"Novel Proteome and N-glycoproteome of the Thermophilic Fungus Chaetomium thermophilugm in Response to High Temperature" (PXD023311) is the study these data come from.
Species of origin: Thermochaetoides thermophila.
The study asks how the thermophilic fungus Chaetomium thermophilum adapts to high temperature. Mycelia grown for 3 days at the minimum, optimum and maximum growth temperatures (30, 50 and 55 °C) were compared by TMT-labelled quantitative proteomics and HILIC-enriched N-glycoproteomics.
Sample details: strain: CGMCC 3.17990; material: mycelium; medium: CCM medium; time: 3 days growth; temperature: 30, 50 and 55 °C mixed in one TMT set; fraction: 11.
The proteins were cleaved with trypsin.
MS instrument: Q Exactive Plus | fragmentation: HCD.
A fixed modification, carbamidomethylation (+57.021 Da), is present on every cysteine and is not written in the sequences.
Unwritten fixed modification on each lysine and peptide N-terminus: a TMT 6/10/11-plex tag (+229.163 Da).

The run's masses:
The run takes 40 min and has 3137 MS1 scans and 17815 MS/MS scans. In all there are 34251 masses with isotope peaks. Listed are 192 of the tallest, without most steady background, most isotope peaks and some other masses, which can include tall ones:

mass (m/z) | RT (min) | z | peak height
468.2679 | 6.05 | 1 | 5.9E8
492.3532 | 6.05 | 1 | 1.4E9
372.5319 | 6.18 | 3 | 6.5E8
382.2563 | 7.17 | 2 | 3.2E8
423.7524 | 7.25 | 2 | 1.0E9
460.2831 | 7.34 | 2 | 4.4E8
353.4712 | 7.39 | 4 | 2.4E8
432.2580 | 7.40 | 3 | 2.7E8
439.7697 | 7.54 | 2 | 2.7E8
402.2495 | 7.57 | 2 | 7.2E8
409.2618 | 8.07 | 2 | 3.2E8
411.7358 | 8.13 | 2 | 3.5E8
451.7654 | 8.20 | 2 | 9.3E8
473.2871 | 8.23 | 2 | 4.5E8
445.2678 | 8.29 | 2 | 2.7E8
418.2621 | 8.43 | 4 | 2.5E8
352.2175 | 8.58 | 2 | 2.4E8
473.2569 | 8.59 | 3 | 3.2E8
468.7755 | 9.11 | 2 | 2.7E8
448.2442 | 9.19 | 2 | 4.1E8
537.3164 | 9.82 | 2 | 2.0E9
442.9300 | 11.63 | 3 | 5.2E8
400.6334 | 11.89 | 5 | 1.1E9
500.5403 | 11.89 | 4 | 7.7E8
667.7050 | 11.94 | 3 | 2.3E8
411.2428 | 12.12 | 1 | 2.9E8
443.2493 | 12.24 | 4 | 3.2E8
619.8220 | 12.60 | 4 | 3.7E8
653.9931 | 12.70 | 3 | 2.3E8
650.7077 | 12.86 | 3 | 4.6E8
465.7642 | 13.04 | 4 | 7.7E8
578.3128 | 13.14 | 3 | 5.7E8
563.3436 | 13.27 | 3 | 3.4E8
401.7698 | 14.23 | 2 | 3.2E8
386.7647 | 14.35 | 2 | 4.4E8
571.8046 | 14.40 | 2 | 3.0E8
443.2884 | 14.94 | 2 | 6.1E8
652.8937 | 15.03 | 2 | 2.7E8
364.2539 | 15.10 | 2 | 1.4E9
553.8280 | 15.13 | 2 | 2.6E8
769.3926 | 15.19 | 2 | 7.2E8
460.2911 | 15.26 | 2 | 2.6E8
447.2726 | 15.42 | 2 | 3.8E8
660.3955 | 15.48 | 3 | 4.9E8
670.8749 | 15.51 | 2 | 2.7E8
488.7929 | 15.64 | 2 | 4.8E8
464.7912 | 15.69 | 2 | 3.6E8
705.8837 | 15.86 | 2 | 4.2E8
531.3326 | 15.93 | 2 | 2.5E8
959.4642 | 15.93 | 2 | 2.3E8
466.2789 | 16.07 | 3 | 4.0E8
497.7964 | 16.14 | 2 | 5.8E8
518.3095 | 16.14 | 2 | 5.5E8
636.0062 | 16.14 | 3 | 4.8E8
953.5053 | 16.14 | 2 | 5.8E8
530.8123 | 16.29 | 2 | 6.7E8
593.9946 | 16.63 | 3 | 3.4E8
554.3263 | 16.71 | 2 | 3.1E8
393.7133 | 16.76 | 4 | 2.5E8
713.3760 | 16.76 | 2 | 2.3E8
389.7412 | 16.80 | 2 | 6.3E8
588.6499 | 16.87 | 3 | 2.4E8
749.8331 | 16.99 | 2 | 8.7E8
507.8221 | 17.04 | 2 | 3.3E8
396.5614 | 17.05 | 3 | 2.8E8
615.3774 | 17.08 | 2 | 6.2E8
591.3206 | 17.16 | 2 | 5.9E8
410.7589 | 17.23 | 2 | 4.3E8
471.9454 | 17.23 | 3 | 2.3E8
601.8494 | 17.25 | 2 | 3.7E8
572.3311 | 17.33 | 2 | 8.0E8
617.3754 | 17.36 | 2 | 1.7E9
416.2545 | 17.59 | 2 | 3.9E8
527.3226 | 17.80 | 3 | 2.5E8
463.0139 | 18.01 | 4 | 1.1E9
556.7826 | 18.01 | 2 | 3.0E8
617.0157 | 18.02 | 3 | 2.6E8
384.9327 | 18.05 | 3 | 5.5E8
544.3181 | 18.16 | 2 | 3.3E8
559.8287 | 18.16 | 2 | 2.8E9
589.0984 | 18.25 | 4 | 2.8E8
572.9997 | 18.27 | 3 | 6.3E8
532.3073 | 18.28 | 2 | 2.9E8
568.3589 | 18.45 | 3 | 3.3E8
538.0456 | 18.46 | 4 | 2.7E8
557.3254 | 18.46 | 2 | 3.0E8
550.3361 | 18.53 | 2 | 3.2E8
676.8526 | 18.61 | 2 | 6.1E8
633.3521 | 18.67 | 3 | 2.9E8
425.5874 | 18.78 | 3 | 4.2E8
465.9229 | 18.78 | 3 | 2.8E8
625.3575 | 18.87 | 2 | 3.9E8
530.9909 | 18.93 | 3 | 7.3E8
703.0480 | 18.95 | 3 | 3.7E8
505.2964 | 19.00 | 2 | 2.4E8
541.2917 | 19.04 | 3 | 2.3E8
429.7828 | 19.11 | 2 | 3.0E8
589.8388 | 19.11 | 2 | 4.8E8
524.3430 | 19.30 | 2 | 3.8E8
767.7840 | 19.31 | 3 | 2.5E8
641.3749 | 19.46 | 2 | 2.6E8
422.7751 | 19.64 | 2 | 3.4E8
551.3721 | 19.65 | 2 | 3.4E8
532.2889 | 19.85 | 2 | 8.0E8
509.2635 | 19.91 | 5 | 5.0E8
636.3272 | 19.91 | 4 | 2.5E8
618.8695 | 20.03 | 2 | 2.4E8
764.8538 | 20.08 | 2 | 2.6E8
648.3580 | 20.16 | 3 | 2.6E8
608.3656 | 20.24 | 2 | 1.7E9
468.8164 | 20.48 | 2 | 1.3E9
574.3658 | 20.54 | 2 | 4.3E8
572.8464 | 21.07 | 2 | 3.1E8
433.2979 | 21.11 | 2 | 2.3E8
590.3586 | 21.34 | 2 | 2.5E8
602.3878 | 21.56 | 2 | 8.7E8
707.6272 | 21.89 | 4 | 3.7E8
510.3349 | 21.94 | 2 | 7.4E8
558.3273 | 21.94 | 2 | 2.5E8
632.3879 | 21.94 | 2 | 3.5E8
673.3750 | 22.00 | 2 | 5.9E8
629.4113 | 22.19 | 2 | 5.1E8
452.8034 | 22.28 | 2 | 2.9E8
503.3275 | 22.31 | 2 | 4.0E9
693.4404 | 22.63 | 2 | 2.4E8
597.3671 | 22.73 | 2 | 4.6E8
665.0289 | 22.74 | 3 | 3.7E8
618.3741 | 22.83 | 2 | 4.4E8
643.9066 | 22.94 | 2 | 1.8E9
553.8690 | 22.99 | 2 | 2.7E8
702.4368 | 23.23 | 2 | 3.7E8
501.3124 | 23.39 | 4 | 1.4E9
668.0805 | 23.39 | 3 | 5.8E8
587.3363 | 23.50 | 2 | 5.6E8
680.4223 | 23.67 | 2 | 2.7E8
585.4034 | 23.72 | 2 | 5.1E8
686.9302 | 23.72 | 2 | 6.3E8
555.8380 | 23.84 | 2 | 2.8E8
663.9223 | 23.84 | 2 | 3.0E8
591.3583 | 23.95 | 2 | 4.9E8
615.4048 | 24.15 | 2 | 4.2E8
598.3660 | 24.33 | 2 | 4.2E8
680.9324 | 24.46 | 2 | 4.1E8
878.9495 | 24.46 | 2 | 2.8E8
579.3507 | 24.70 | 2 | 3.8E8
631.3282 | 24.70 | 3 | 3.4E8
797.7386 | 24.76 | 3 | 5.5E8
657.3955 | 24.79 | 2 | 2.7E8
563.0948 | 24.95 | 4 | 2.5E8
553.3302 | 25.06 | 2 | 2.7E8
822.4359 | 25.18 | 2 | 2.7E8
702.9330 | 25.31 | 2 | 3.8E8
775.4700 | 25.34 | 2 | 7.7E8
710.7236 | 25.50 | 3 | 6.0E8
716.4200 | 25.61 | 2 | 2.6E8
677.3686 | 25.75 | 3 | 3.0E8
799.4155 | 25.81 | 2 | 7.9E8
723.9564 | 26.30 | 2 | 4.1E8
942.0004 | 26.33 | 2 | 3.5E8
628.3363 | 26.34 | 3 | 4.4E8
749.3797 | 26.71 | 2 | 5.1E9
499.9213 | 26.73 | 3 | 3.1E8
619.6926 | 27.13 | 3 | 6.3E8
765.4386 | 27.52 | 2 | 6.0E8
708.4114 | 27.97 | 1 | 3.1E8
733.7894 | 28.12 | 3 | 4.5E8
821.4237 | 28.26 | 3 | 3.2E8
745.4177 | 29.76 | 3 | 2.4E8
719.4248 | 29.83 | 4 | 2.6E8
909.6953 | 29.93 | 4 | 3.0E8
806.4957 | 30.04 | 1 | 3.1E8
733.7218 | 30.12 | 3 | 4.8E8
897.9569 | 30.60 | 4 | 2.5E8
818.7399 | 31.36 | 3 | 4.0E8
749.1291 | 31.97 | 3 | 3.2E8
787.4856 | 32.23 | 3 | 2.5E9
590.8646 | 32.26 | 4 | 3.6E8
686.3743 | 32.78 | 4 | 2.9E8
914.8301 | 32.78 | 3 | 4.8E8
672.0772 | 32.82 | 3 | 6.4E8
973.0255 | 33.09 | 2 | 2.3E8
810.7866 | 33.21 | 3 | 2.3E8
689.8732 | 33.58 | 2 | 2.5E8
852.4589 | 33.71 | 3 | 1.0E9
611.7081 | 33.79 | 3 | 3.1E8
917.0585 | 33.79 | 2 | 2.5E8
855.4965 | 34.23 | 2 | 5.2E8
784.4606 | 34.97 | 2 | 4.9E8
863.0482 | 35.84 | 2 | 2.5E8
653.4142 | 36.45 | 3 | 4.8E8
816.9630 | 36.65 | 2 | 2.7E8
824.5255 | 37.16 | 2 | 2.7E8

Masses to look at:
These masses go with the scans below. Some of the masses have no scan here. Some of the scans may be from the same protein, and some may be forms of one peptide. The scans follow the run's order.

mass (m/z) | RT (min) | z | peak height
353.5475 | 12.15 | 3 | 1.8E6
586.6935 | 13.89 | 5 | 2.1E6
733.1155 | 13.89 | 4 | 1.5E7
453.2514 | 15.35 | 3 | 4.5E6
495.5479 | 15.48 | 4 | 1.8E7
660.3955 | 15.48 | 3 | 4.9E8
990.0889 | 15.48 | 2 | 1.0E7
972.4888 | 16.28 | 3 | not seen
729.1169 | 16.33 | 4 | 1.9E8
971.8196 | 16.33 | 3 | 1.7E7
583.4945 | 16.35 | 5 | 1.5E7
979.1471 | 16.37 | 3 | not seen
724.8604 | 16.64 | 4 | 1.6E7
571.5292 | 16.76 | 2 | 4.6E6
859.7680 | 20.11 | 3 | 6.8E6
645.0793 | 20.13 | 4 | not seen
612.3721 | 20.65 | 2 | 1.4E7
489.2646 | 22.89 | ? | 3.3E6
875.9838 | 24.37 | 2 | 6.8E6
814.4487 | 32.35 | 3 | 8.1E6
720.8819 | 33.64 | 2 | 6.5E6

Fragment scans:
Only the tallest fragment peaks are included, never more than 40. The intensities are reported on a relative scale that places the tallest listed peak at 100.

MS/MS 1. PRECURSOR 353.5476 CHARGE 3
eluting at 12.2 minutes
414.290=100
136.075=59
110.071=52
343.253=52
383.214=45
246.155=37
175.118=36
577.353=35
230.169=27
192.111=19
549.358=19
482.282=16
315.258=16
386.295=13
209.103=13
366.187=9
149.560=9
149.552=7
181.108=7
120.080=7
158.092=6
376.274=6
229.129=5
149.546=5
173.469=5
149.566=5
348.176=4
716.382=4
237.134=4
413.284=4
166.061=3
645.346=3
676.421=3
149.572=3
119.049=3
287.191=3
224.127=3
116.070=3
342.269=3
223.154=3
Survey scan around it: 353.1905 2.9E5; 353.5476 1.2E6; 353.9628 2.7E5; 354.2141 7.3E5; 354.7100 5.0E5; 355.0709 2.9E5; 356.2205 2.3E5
Explained peaks:
immonium H: 110.071
immonium Y: 136.075
y1-NH3: 158.092
y1: 175.118
int. HA-CO: 181.108
y3^2: 192.111
int. HA: 209.103
y2-NH3: 229.129
tag ion: 230.169
int. VH: 237.134
y2: 246.155
a1: 315.258
b1: 343.253
y3-NH3: 366.187
y3: 383.214
a2: 386.295
b2: 414.290
y4: 482.282
a3: 549.358
b3: 577.353
y5: 645.346
b4: 676.421
y6: 716.382
Peptide matches:
  LAYVHAR: high
From: Pentatricopeptide repeat protein (CTHT_0009380, G0S0B0, Chaetomium thermophilum)

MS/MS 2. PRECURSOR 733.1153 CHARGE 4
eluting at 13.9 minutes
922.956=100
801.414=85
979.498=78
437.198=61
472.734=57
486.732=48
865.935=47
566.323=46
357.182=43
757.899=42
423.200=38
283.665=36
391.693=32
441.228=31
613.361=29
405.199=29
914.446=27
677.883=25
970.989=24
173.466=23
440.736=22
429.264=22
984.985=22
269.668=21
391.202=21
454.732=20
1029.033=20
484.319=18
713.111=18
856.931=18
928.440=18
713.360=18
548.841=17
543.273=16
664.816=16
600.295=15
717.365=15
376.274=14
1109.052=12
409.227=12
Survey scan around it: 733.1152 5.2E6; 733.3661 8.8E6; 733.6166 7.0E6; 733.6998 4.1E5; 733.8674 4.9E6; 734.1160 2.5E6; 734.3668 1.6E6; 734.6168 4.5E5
Explained peaks:
b3^2: 283.665
b4^2: 357.182
y1: 376.274
b2: 429.264
b5^2: 437.198
y4^2: 484.319
b6^2: 486.732
b7^2: 543.273
y5^2: 548.841
b3: 566.323
b8^2: 600.295
y6^2: 613.361
b9^2: 664.816
y7^2: 677.883
b4: 713.360
y8^2: 757.899
y9^2: 801.414
y10-H2O^2: 856.931
y10^2: 865.935
y11-NH3^2: 914.446
y11^2: 922.956
y12-NH3^2: 970.989
y12^2: 979.498
y13^2: 1029.033
y14^2: 1109.052
Peptide matches:
  QAHM[Oxidation]CVLNESCEEEAYKK: high
From: 40S ribosomal protein S12 (CTHT_0070080, G0SHH9, Chaetomium thermophilum)

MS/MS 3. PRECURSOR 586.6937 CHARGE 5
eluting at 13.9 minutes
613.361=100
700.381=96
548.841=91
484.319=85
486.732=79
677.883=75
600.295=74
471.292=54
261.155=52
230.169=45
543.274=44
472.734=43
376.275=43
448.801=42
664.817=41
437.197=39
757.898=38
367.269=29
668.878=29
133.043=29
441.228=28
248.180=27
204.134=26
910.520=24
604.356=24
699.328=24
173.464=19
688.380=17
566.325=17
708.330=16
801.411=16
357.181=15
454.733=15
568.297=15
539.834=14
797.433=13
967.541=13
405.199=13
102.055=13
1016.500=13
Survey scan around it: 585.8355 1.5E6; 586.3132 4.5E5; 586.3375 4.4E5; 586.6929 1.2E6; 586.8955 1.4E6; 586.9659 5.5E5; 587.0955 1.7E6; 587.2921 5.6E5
The same neutral mass as scan 2, in a different charge state and at about the same time. The peaks in common include scan 2's b9^2, y1, y4^2, y5^2, y6^2, y7^2, y8^2 and y9^2.
Explained peaks:
immonium E: 102.055
immonium C(cam): 133.043
tag ion: 230.169
b4^2: 357.181
y2^2: 367.269
y1: 376.275
b5^2: 437.197
y3^2: 448.801
y4^2: 484.319
b6^2: 486.732
y5-H2O^2: 539.834
b7^2: 543.274
y5^2: 548.841
b3: 566.325
b8^2: 600.295
y6-H2O^2: 604.356
y6^2: 613.361
b9^2: 664.817
y7-H2O^2: 668.878
y7^2: 677.883
b10-H2O^2: 699.328
b10^2: 708.330
y8^2: 757.898
y9^2: 801.411
Peptide matches:
  QAHM[Oxidation]CVLNESCEEEAYKK: high
From: 40S ribosomal protein S12 (CTHT_0070080, G0SHH9, Chaetomium thermophilum)

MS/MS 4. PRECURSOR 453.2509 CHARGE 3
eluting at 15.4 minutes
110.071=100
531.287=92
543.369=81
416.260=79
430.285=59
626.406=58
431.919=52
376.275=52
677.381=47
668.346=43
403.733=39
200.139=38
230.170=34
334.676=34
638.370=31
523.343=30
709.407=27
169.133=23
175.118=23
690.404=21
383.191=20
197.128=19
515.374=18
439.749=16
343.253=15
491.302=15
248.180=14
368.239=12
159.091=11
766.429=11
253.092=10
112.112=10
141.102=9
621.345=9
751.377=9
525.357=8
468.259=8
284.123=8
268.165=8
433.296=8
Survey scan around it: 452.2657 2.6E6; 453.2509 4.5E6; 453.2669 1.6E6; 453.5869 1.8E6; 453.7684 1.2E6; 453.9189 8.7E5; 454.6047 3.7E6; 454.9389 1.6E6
Explained peaks:
immonium H: 110.071
y1: 175.118
tag ion: 230.170
int. HD: 253.092
y6^2: 334.676
b1: 343.253
y4: 416.260
b2: 430.285
parent-CH4SO^3: 431.919
a3: 515.374
b3-H2O: 525.357
y5: 531.287
b3: 543.369
b4-CH4SO: 626.406
y6: 668.346
b4: 690.404
Peptide matches:
  LSLM[Oxidation]HDGLAR: high
From: 40S ribosomal protein S12 (CTHT_0070080, G0SHH9, Chaetomium thermophilum)

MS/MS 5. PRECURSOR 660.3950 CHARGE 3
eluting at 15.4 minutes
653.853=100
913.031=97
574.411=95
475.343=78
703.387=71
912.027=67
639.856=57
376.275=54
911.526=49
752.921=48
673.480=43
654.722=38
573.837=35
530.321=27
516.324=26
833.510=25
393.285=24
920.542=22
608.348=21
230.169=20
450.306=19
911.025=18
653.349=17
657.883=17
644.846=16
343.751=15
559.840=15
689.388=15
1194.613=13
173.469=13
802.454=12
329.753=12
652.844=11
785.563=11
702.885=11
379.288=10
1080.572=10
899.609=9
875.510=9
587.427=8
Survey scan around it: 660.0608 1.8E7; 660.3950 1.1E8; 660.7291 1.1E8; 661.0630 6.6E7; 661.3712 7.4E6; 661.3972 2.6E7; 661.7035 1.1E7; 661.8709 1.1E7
Explained peaks:
tag ion: 230.169
b2^2: 343.751
y1: 376.275
b3^2: 393.285
b4^2: 450.306
y2: 475.343
b5^2: 530.321
b6^2: 573.837
y3: 574.411
b1: 587.427
b7-H2O^2: 644.846
b7^2: 653.853
parent-NH3^3: 654.722
y4: 673.480
b8^2: 703.387
b9^2: 752.921
b3: 785.563
b10^2: 802.454
y5: 833.510
b4: 899.609
y6: 920.542
y7: 1080.572
y8: 1194.613
Peptide matches:
  KVVNCSCVVVK: high
From: 40S ribosomal protein S12 (CTHT_0070080, G0SHH9, Chaetomium thermophilum)

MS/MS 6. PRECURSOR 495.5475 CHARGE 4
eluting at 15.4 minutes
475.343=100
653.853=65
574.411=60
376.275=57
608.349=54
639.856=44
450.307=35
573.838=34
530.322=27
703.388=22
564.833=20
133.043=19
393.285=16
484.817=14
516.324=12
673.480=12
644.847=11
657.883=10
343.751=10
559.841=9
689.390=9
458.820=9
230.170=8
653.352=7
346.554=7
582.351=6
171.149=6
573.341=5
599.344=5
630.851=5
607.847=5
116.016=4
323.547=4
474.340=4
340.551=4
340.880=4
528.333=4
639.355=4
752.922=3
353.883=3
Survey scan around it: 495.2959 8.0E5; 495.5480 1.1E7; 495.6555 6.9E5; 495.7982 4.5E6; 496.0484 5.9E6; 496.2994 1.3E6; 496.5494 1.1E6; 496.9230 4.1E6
The same neutral mass as scan 5, at another charge and at about the same time. Recurring here: scan 5's b6^2, b7^2, b8^2, b9^2, y1, y2, y3 and y4.
Explained peaks:
immonium C(cam): 133.043
tag ion: 230.170
b2^2: 343.751
y1: 376.275
b3^2: 393.285
b4^2: 450.307
y2: 475.343
b5^2: 530.322
b6-H2O^2: 564.833
b6^2: 573.838
y3: 574.411
b7-H2O^2: 644.847
b7^2: 653.853
y4: 673.480
b8^2: 703.388
b9^2: 752.922
Peptide matches:
  KVVNCSCVVVK: high
From: 40S ribosomal protein S12 (CTHT_0070080, G0SHH9, Chaetomium thermophilum)

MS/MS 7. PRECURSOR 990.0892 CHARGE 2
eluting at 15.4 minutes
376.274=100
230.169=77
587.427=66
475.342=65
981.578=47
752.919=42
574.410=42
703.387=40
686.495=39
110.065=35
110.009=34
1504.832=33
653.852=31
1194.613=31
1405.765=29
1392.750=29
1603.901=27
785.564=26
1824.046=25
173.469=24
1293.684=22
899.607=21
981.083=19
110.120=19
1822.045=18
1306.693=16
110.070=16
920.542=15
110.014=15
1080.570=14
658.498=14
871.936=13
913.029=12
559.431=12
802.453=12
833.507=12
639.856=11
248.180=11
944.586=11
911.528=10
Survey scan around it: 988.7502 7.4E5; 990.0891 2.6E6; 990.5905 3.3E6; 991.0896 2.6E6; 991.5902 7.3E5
Same neutral mass as scan 5, in a different charge state and at about the same time. Recurring here: that scan's b10^2, y1, y2, y3, y5, y6, y7 and y8.
Explained peaks:
tag ion: 230.169
y1: 376.274
y2: 475.342
a1: 559.431
y3: 574.410
b1: 587.427
b7^2: 653.852
a2: 658.498
b2: 686.495
b8^2: 703.387
b9^2: 752.919
b3: 785.564
b10^2: 802.453
y5: 833.507
b4: 899.607
y6: 920.542
parent-H2O^2: 981.083
parent-NH3^2: 981.578
y7: 1080.570
y8: 1194.613
y9: 1293.684
b7: 1306.693
y10: 1392.750
b8: 1405.765
b9: 1504.832
b10: 1603.901
Peptide matches:
  KVVNCSCVVVK: high
From: 40S ribosomal protein S12 (CTHT_0070080, G0SHH9, Chaetomium thermophilum)

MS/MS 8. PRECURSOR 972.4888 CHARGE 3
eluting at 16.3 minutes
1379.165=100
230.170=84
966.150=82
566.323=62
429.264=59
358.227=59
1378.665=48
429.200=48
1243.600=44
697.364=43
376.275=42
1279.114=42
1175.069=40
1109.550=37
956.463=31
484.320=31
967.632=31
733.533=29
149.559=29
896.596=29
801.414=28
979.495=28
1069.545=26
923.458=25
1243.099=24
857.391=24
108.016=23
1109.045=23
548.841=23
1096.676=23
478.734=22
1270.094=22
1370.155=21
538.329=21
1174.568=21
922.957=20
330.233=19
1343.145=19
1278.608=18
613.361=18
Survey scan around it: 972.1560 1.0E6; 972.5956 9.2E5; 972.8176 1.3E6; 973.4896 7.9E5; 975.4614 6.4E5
Explained peaks:
tag ion: 230.170
a1: 330.233
b1: 358.227
y1: 376.275
b5^2: 429.200
b2: 429.264
b6^2: 478.734
y4^2: 484.320
a3: 538.329
y5^2: 548.841
b3: 566.323
y6^2: 613.361
b4: 697.364
y2: 733.533
y9^2: 801.414
b5: 857.391
y3: 896.596
y11^2: 922.957
y11^2 13C: 923.458
b6: 956.463
parent-NH3^3: 966.150
y4: 967.632
y12^2: 979.495
b7: 1069.545
y5: 1096.676
y14^2: 1109.045
y14^2 13C: 1109.550
y15^2: 1174.568
y15^2 13C: 1175.069
y16^2: 1243.099
y16^2 13C: 1243.600
y17-NH3^2: 1270.094
y17^2: 1278.608
y17^2 13C: 1279.114
Peptide matches:
  QAHMCVLNESCEEEAYKK picked at isotope +2: high
From: 40S ribosomal protein S12 (CTHT_0070080, G0SHH9, Chaetomium thermophilum)

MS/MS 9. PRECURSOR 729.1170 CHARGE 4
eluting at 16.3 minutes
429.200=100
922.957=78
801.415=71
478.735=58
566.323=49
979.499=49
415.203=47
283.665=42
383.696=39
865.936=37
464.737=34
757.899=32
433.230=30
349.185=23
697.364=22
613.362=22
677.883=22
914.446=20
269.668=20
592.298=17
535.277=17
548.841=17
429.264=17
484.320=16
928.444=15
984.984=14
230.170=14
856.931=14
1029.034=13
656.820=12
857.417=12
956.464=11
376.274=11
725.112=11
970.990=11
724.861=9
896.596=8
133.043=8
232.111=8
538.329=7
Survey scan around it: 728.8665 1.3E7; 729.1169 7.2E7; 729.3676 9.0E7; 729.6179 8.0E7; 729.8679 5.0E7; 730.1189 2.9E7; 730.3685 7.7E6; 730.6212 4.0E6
Against scan 2, this peptide measures about 15.99 Da lighter. The peaks in common include scan 2's y6^2, y7^2, y8^2, y9^2, y10^2, y11^2, y12^2 and y13^2. Moved by the same mass, divided by the ion's charge: that scan's b4 to 697.364, b4^2 to 349.185, b5^2 to 429.200, b6^2 to 478.735, b7^2 to 535.277.
Explained peaks:
immonium C(cam): 133.043
tag ion: 230.170
b3^2: 283.665
b4^2: 349.185
y1: 376.274
b5^2: 429.200
b2: 429.264
b6^2: 478.735
y4^2: 484.320
b7^2: 535.277
a3: 538.329
y5^2: 548.841
b3: 566.323
b8^2: 592.298
y6^2: 613.362
b9^2: 656.820
y7^2: 677.883
b4: 697.364
parent-NH3^4: 724.861
parent-NH3^4 13C: 725.112
y8^2: 757.899
y9^2: 801.415
y10-H2O^2: 856.931
y10-NH3^2: 857.417
y10^2: 865.936
y3: 896.596
y11-NH3^2: 914.446
y11^2: 922.957
b6: 956.464
y12-NH3^2: 970.990
y12^2: 979.499
y13^2: 1029.034
Peptide matches:
  QAHMCVLNESCEEEAYKK: high
From: 40S ribosomal protein S12 (CTHT_0070080, G0SHH9, Chaetomium thermophilum)

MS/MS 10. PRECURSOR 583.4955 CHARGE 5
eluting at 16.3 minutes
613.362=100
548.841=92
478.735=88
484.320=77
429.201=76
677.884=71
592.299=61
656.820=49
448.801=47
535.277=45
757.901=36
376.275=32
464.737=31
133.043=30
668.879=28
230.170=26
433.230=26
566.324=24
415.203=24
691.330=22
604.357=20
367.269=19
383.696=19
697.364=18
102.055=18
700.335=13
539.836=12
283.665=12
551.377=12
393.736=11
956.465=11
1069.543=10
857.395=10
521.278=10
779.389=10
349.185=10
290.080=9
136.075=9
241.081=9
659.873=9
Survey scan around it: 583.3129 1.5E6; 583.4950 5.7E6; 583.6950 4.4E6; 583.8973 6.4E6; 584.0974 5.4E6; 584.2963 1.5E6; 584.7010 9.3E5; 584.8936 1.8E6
The same neutral mass as scan 9, in a different charge state and at about the same time. Recurring here: that scan's b8^2, b9^2, y1, y4^2, y5^2, y6^2, y7^2 and y8^2.
Explained peaks:
immonium E: 102.055
immonium C(cam): 133.043
immonium Y: 136.075
tag ion: 230.170
b3^2: 283.665
int. CE: 290.080
b4^2: 349.185
y2^2: 367.269
y1: 376.275
b5^2: 429.201
y3^2: 448.801
b6^2: 478.735
y4^2: 484.320
b7^2: 535.277
y5-H2O^2: 539.836
y5^2: 548.841
b3: 566.324
b8^2: 592.299
y6-H2O^2: 604.357
y6^2: 613.362
b9^2: 656.820
y7-H2O^2: 668.879
y7^2: 677.884
b10-H2O^2: 691.330
b4: 697.364
b10^2: 700.335
y8^2: 757.901
b5: 857.395
b6: 956.465
b7: 1069.543
Peptide matches:
  QAHMCVLNESCEEEAYKK: fairly high
From: 40S ribosomal protein S12 (CTHT_0070080, G0SHH9, Chaetomium thermophilum)

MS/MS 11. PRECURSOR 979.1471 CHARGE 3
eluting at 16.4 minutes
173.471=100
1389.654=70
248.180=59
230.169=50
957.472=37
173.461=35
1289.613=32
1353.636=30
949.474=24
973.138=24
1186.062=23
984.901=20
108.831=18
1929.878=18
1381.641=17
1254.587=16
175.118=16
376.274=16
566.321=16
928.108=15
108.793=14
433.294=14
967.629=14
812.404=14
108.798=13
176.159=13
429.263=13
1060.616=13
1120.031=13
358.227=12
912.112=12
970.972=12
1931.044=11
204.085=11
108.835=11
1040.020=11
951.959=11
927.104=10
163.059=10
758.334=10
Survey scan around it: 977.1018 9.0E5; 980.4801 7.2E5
Explained peaks:
tag ion: 230.169
b1: 358.227
y1: 376.274
b2: 429.263
b3: 566.321
y9^2: 812.404
y4: 967.629
parent-H2O^3: 973.138
b14^2: 984.901
y13^2: 1040.020
y14^2: 1120.031
y17^2: 1289.613
b10-H2O: 1381.641
Peptide matches:
  QAHMCVLNESCEEEAYKK + a sodium ion in place of a proton (+21.982 Da) (site open): low
From: 40S ribosomal protein S12 (CTHT_0070080, G0SHH9, Chaetomium thermophilum), if the peptide is right

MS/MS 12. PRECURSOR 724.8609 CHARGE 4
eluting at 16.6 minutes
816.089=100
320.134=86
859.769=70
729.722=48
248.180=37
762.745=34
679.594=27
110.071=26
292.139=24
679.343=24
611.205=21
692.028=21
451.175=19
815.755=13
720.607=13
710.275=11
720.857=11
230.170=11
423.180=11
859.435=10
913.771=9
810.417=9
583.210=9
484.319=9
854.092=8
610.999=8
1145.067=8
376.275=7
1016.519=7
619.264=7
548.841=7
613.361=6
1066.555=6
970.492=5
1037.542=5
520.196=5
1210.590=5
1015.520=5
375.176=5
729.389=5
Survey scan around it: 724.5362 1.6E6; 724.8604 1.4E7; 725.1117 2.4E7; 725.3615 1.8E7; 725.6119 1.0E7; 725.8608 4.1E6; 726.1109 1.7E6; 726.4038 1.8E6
Explained peaks:
immonium H: 110.071
tag ion: 230.170
y1: 376.275
y4^2: 484.319
y5^2: 548.841
y6^2: 613.361
parent-NH3^4: 720.607
parent-NH3^4 13C: 720.857
y12-H2O^2: 970.492
Peptide matches:
  Q[Ammonia-loss]AHMCVLNESCEEEAYKK: very low
  QAHMCVLN[Ammonia-loss]ESCEEEAYKK: very low
The doubt is over which residue is modified.
From: 40S ribosomal protein S12 (CTHT_0070080, G0SHH9, Chaetomium thermophilum), if the peptide is right

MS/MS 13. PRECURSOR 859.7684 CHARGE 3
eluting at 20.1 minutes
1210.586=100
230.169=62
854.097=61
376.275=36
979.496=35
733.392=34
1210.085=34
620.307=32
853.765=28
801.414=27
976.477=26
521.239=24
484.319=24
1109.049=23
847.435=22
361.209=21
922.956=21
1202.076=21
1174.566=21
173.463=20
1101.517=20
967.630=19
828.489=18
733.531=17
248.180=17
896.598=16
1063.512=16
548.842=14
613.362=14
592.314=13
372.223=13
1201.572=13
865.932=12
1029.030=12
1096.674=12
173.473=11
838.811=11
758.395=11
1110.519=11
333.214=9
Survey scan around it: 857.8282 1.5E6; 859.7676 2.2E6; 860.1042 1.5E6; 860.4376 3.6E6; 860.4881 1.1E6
Compared with scan 9, this peptide measures about 336.16 Da lighter. Shared peaks include that scan's y4^2, y5^2, y6^2, y9^2, y10^2, y11^2, y12^2 and y13^2. Moved by the same mass: scan 9's b4 to 361.209 (b1 here), b6 to 620.307 (b3 here).
Explained peaks:
tag ion: 230.169
a1: 333.214
b1: 361.209
y1: 376.275
y4^2: 484.319
b2: 521.239
y5^2: 548.842
a3: 592.314
y6^2: 613.362
b3: 620.307
b4: 733.392
y2: 733.531
y9^2: 801.414
b5: 847.435
parent-H2O^3: 853.765
parent-NH3^3: 854.097
y10^2: 865.932
y3: 896.598
y11^2: 922.956
y4: 967.630
b6: 976.477
y12^2: 979.496
y13^2: 1029.030
b7: 1063.512
y5: 1096.674
b14^2: 1101.517
y14^2: 1109.049
Peptide matches:
  MCVLNESCEEEAYKK: high
From: 40S ribosomal protein S12 (CTHT_0070080, G0SHH9, Chaetomium thermophilum)

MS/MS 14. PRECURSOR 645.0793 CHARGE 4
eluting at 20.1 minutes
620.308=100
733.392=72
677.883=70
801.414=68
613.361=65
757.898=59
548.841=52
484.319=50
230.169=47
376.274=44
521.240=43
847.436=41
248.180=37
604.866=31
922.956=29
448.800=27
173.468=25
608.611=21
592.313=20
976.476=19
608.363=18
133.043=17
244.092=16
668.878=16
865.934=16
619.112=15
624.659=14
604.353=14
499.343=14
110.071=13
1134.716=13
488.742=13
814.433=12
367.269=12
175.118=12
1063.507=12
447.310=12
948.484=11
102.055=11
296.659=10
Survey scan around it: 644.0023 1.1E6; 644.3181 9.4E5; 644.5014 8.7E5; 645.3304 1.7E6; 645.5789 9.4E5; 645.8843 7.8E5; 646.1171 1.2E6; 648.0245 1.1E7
The same neutral mass as scan 13, at another charge and at about the same time. The peaks in common include that scan's b7, y1, y4^2, y5^2, y6^2, y9^2, y10^2 and y11^2.
Explained peaks:
immonium E: 102.055
immonium C(cam): 133.043
tag ion: 230.169
int. NE: 244.092
y2^2: 367.269
y1: 376.274
y3^2: 448.800
y4^2: 484.319
b2: 521.240
y5^2: 548.841
a3: 592.313
y6-H2O^2: 604.353
y6^2: 613.361
b3: 620.308
y7-H2O^2: 668.878
y7^2: 677.883
b4: 733.392
y8^2: 757.898
y9^2: 801.414
b5: 847.436
y10^2: 865.934
y11^2: 922.956
a6: 948.484
b6: 976.476
b7: 1063.507
Peptide matches:
  MCVLNESCEEEAYKK: high
From: 40S ribosomal protein S12 (CTHT_0070080, G0SHH9, Chaetomium thermophilum)

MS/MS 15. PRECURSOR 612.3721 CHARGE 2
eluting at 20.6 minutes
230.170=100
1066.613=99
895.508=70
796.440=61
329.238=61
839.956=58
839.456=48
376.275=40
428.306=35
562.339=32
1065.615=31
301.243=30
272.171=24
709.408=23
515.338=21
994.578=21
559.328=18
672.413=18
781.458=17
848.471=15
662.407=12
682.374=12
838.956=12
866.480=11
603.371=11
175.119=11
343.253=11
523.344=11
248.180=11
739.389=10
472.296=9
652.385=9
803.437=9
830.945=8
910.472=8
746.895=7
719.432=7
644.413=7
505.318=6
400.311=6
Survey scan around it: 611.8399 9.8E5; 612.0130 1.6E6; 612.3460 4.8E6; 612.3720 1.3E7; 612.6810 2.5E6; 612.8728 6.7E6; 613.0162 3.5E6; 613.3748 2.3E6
Explained peaks:
tag ion: 230.170
a1: 301.243
b1: 329.238
y1: 376.275
a2: 400.311
b2: 428.306
y2: 505.318
b3: 515.338
y3: 562.339
parent-H2O^2: 603.371
b4: 662.407
y4: 709.408
b5: 719.432
y5: 796.440
b6: 848.471
y6: 895.508
Peptide matches:
  VVSFGEK: high
From: Aspartokinase (CTHT_0067780, G0SGW2, Chaetomium thermophilum)

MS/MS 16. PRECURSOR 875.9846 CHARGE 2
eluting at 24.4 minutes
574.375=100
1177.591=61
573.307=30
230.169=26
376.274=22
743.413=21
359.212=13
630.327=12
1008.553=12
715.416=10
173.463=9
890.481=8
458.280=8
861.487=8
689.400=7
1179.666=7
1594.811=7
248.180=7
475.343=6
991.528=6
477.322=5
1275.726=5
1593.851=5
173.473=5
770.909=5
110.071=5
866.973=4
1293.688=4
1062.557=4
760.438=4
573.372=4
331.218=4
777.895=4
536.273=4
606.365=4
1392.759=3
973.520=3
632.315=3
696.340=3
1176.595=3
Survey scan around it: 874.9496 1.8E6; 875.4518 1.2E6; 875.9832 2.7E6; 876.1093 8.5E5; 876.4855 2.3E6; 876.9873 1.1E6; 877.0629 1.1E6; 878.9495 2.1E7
Explained peaks:
tag ion: 230.169
a1: 331.218
b1: 359.212
y1: 376.274
b2: 458.280
y2: 477.322
b3: 573.307
y3: 574.375
b4: 630.327
y4: 689.400
a5: 715.416
b5: 743.413
y5: 760.438
y6: 861.487
parent-H2O^2: 866.973
b6: 890.481
b7-H2O: 973.520
b7: 991.528
y7: 1008.553
b8: 1062.557
b9: 1177.591
y10: 1293.688
y11: 1392.759
Peptide matches:
  EVDGIFTADPTK: high
From: Aspartokinase (CTHT_0067780, G0SGW2, Chaetomium thermophilum)

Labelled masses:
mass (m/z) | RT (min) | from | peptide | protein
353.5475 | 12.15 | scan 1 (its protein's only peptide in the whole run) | LAYVHAR | Pentatricopeptide repeat protein (G0S0B0) (rests on one peptide)
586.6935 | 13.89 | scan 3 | QAHM[Oxidation]CVLNESCEEEAYKK | 40S ribosomal protein S12 (G0SHH9)
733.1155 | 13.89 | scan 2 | QAHM[Oxidation]CVLNESCEEEAYKK | 40S ribosomal protein S12 (G0SHH9)
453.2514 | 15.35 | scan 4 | LSLM[Oxidation]HDGLAR | 40S ribosomal protein S12 (G0SHH9)
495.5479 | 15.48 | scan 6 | KVVNCSCVVVK | 40S ribosomal protein S12 (G0SHH9)
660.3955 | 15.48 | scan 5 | KVVNCSCVVVK | 40S ribosomal protein S12 (G0SHH9)
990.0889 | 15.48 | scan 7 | KVVNCSCVVVK | 40S ribosomal protein S12 (G0SHH9)
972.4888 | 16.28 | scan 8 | QAHMCVLNESCEEEAYKK picked at isotope +2 | 40S ribosomal protein S12 (G0SHH9)
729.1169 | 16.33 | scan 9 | QAHMCVLNESCEEEAYKK | 40S ribosomal protein S12 (G0SHH9)
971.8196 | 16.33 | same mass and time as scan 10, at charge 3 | QAHMCVLNESCEEEAYKK | 40S ribosomal protein S12 (G0SHH9)
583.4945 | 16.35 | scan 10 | QAHMCVLNESCEEEAYKK | 40S ribosomal protein S12 (G0SHH9)
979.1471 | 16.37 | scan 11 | QAHMCVLNESCEEEAYKK, carrying a sodium ion in place of a proton (+21.982 Da) at an undetermined site (only a guess) | 40S ribosomal protein S12 (G0SHH9), if the peptide is right
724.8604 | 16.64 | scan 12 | Q[Ammonia-loss]AHMCVLNESCEEEAYKK (only a guess) | 40S ribosomal protein S12 (G0SHH9), if the peptide is right
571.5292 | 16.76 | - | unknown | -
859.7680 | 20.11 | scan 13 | MCVLNESCEEEAYKK | 40S ribosomal protein S12 (G0SHH9)
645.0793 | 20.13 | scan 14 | MCVLNESCEEEAYKK | 40S ribosomal protein S12 (G0SHH9)
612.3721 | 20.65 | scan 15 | VVSFGEK | Aspartokinase (G0SGW2)
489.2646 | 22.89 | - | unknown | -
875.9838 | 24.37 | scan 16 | EVDGIFTADPTK | Aspartokinase (G0SGW2)
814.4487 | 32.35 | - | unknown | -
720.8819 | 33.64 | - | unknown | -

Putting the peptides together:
- Scans 2, 3, 4, 5, 6, 7, 8, 9, 10, 13 and 14: 4 peptides of 40S ribosomal protein S12 (CTHT_0070080, G0SHH9, Chaetomium thermophilum). These scans cover residues 36-45, 58-75 and 114-124 of its 144 residues. Scans 11 and 12 may belong here too.
- Scans 15 and 16: 2 peptides of Aspartokinase (CTHT_0067780, G0SGW2, Chaetomium thermophilum). These scans cover residues 153-159 and 261-272 of its 512 residues.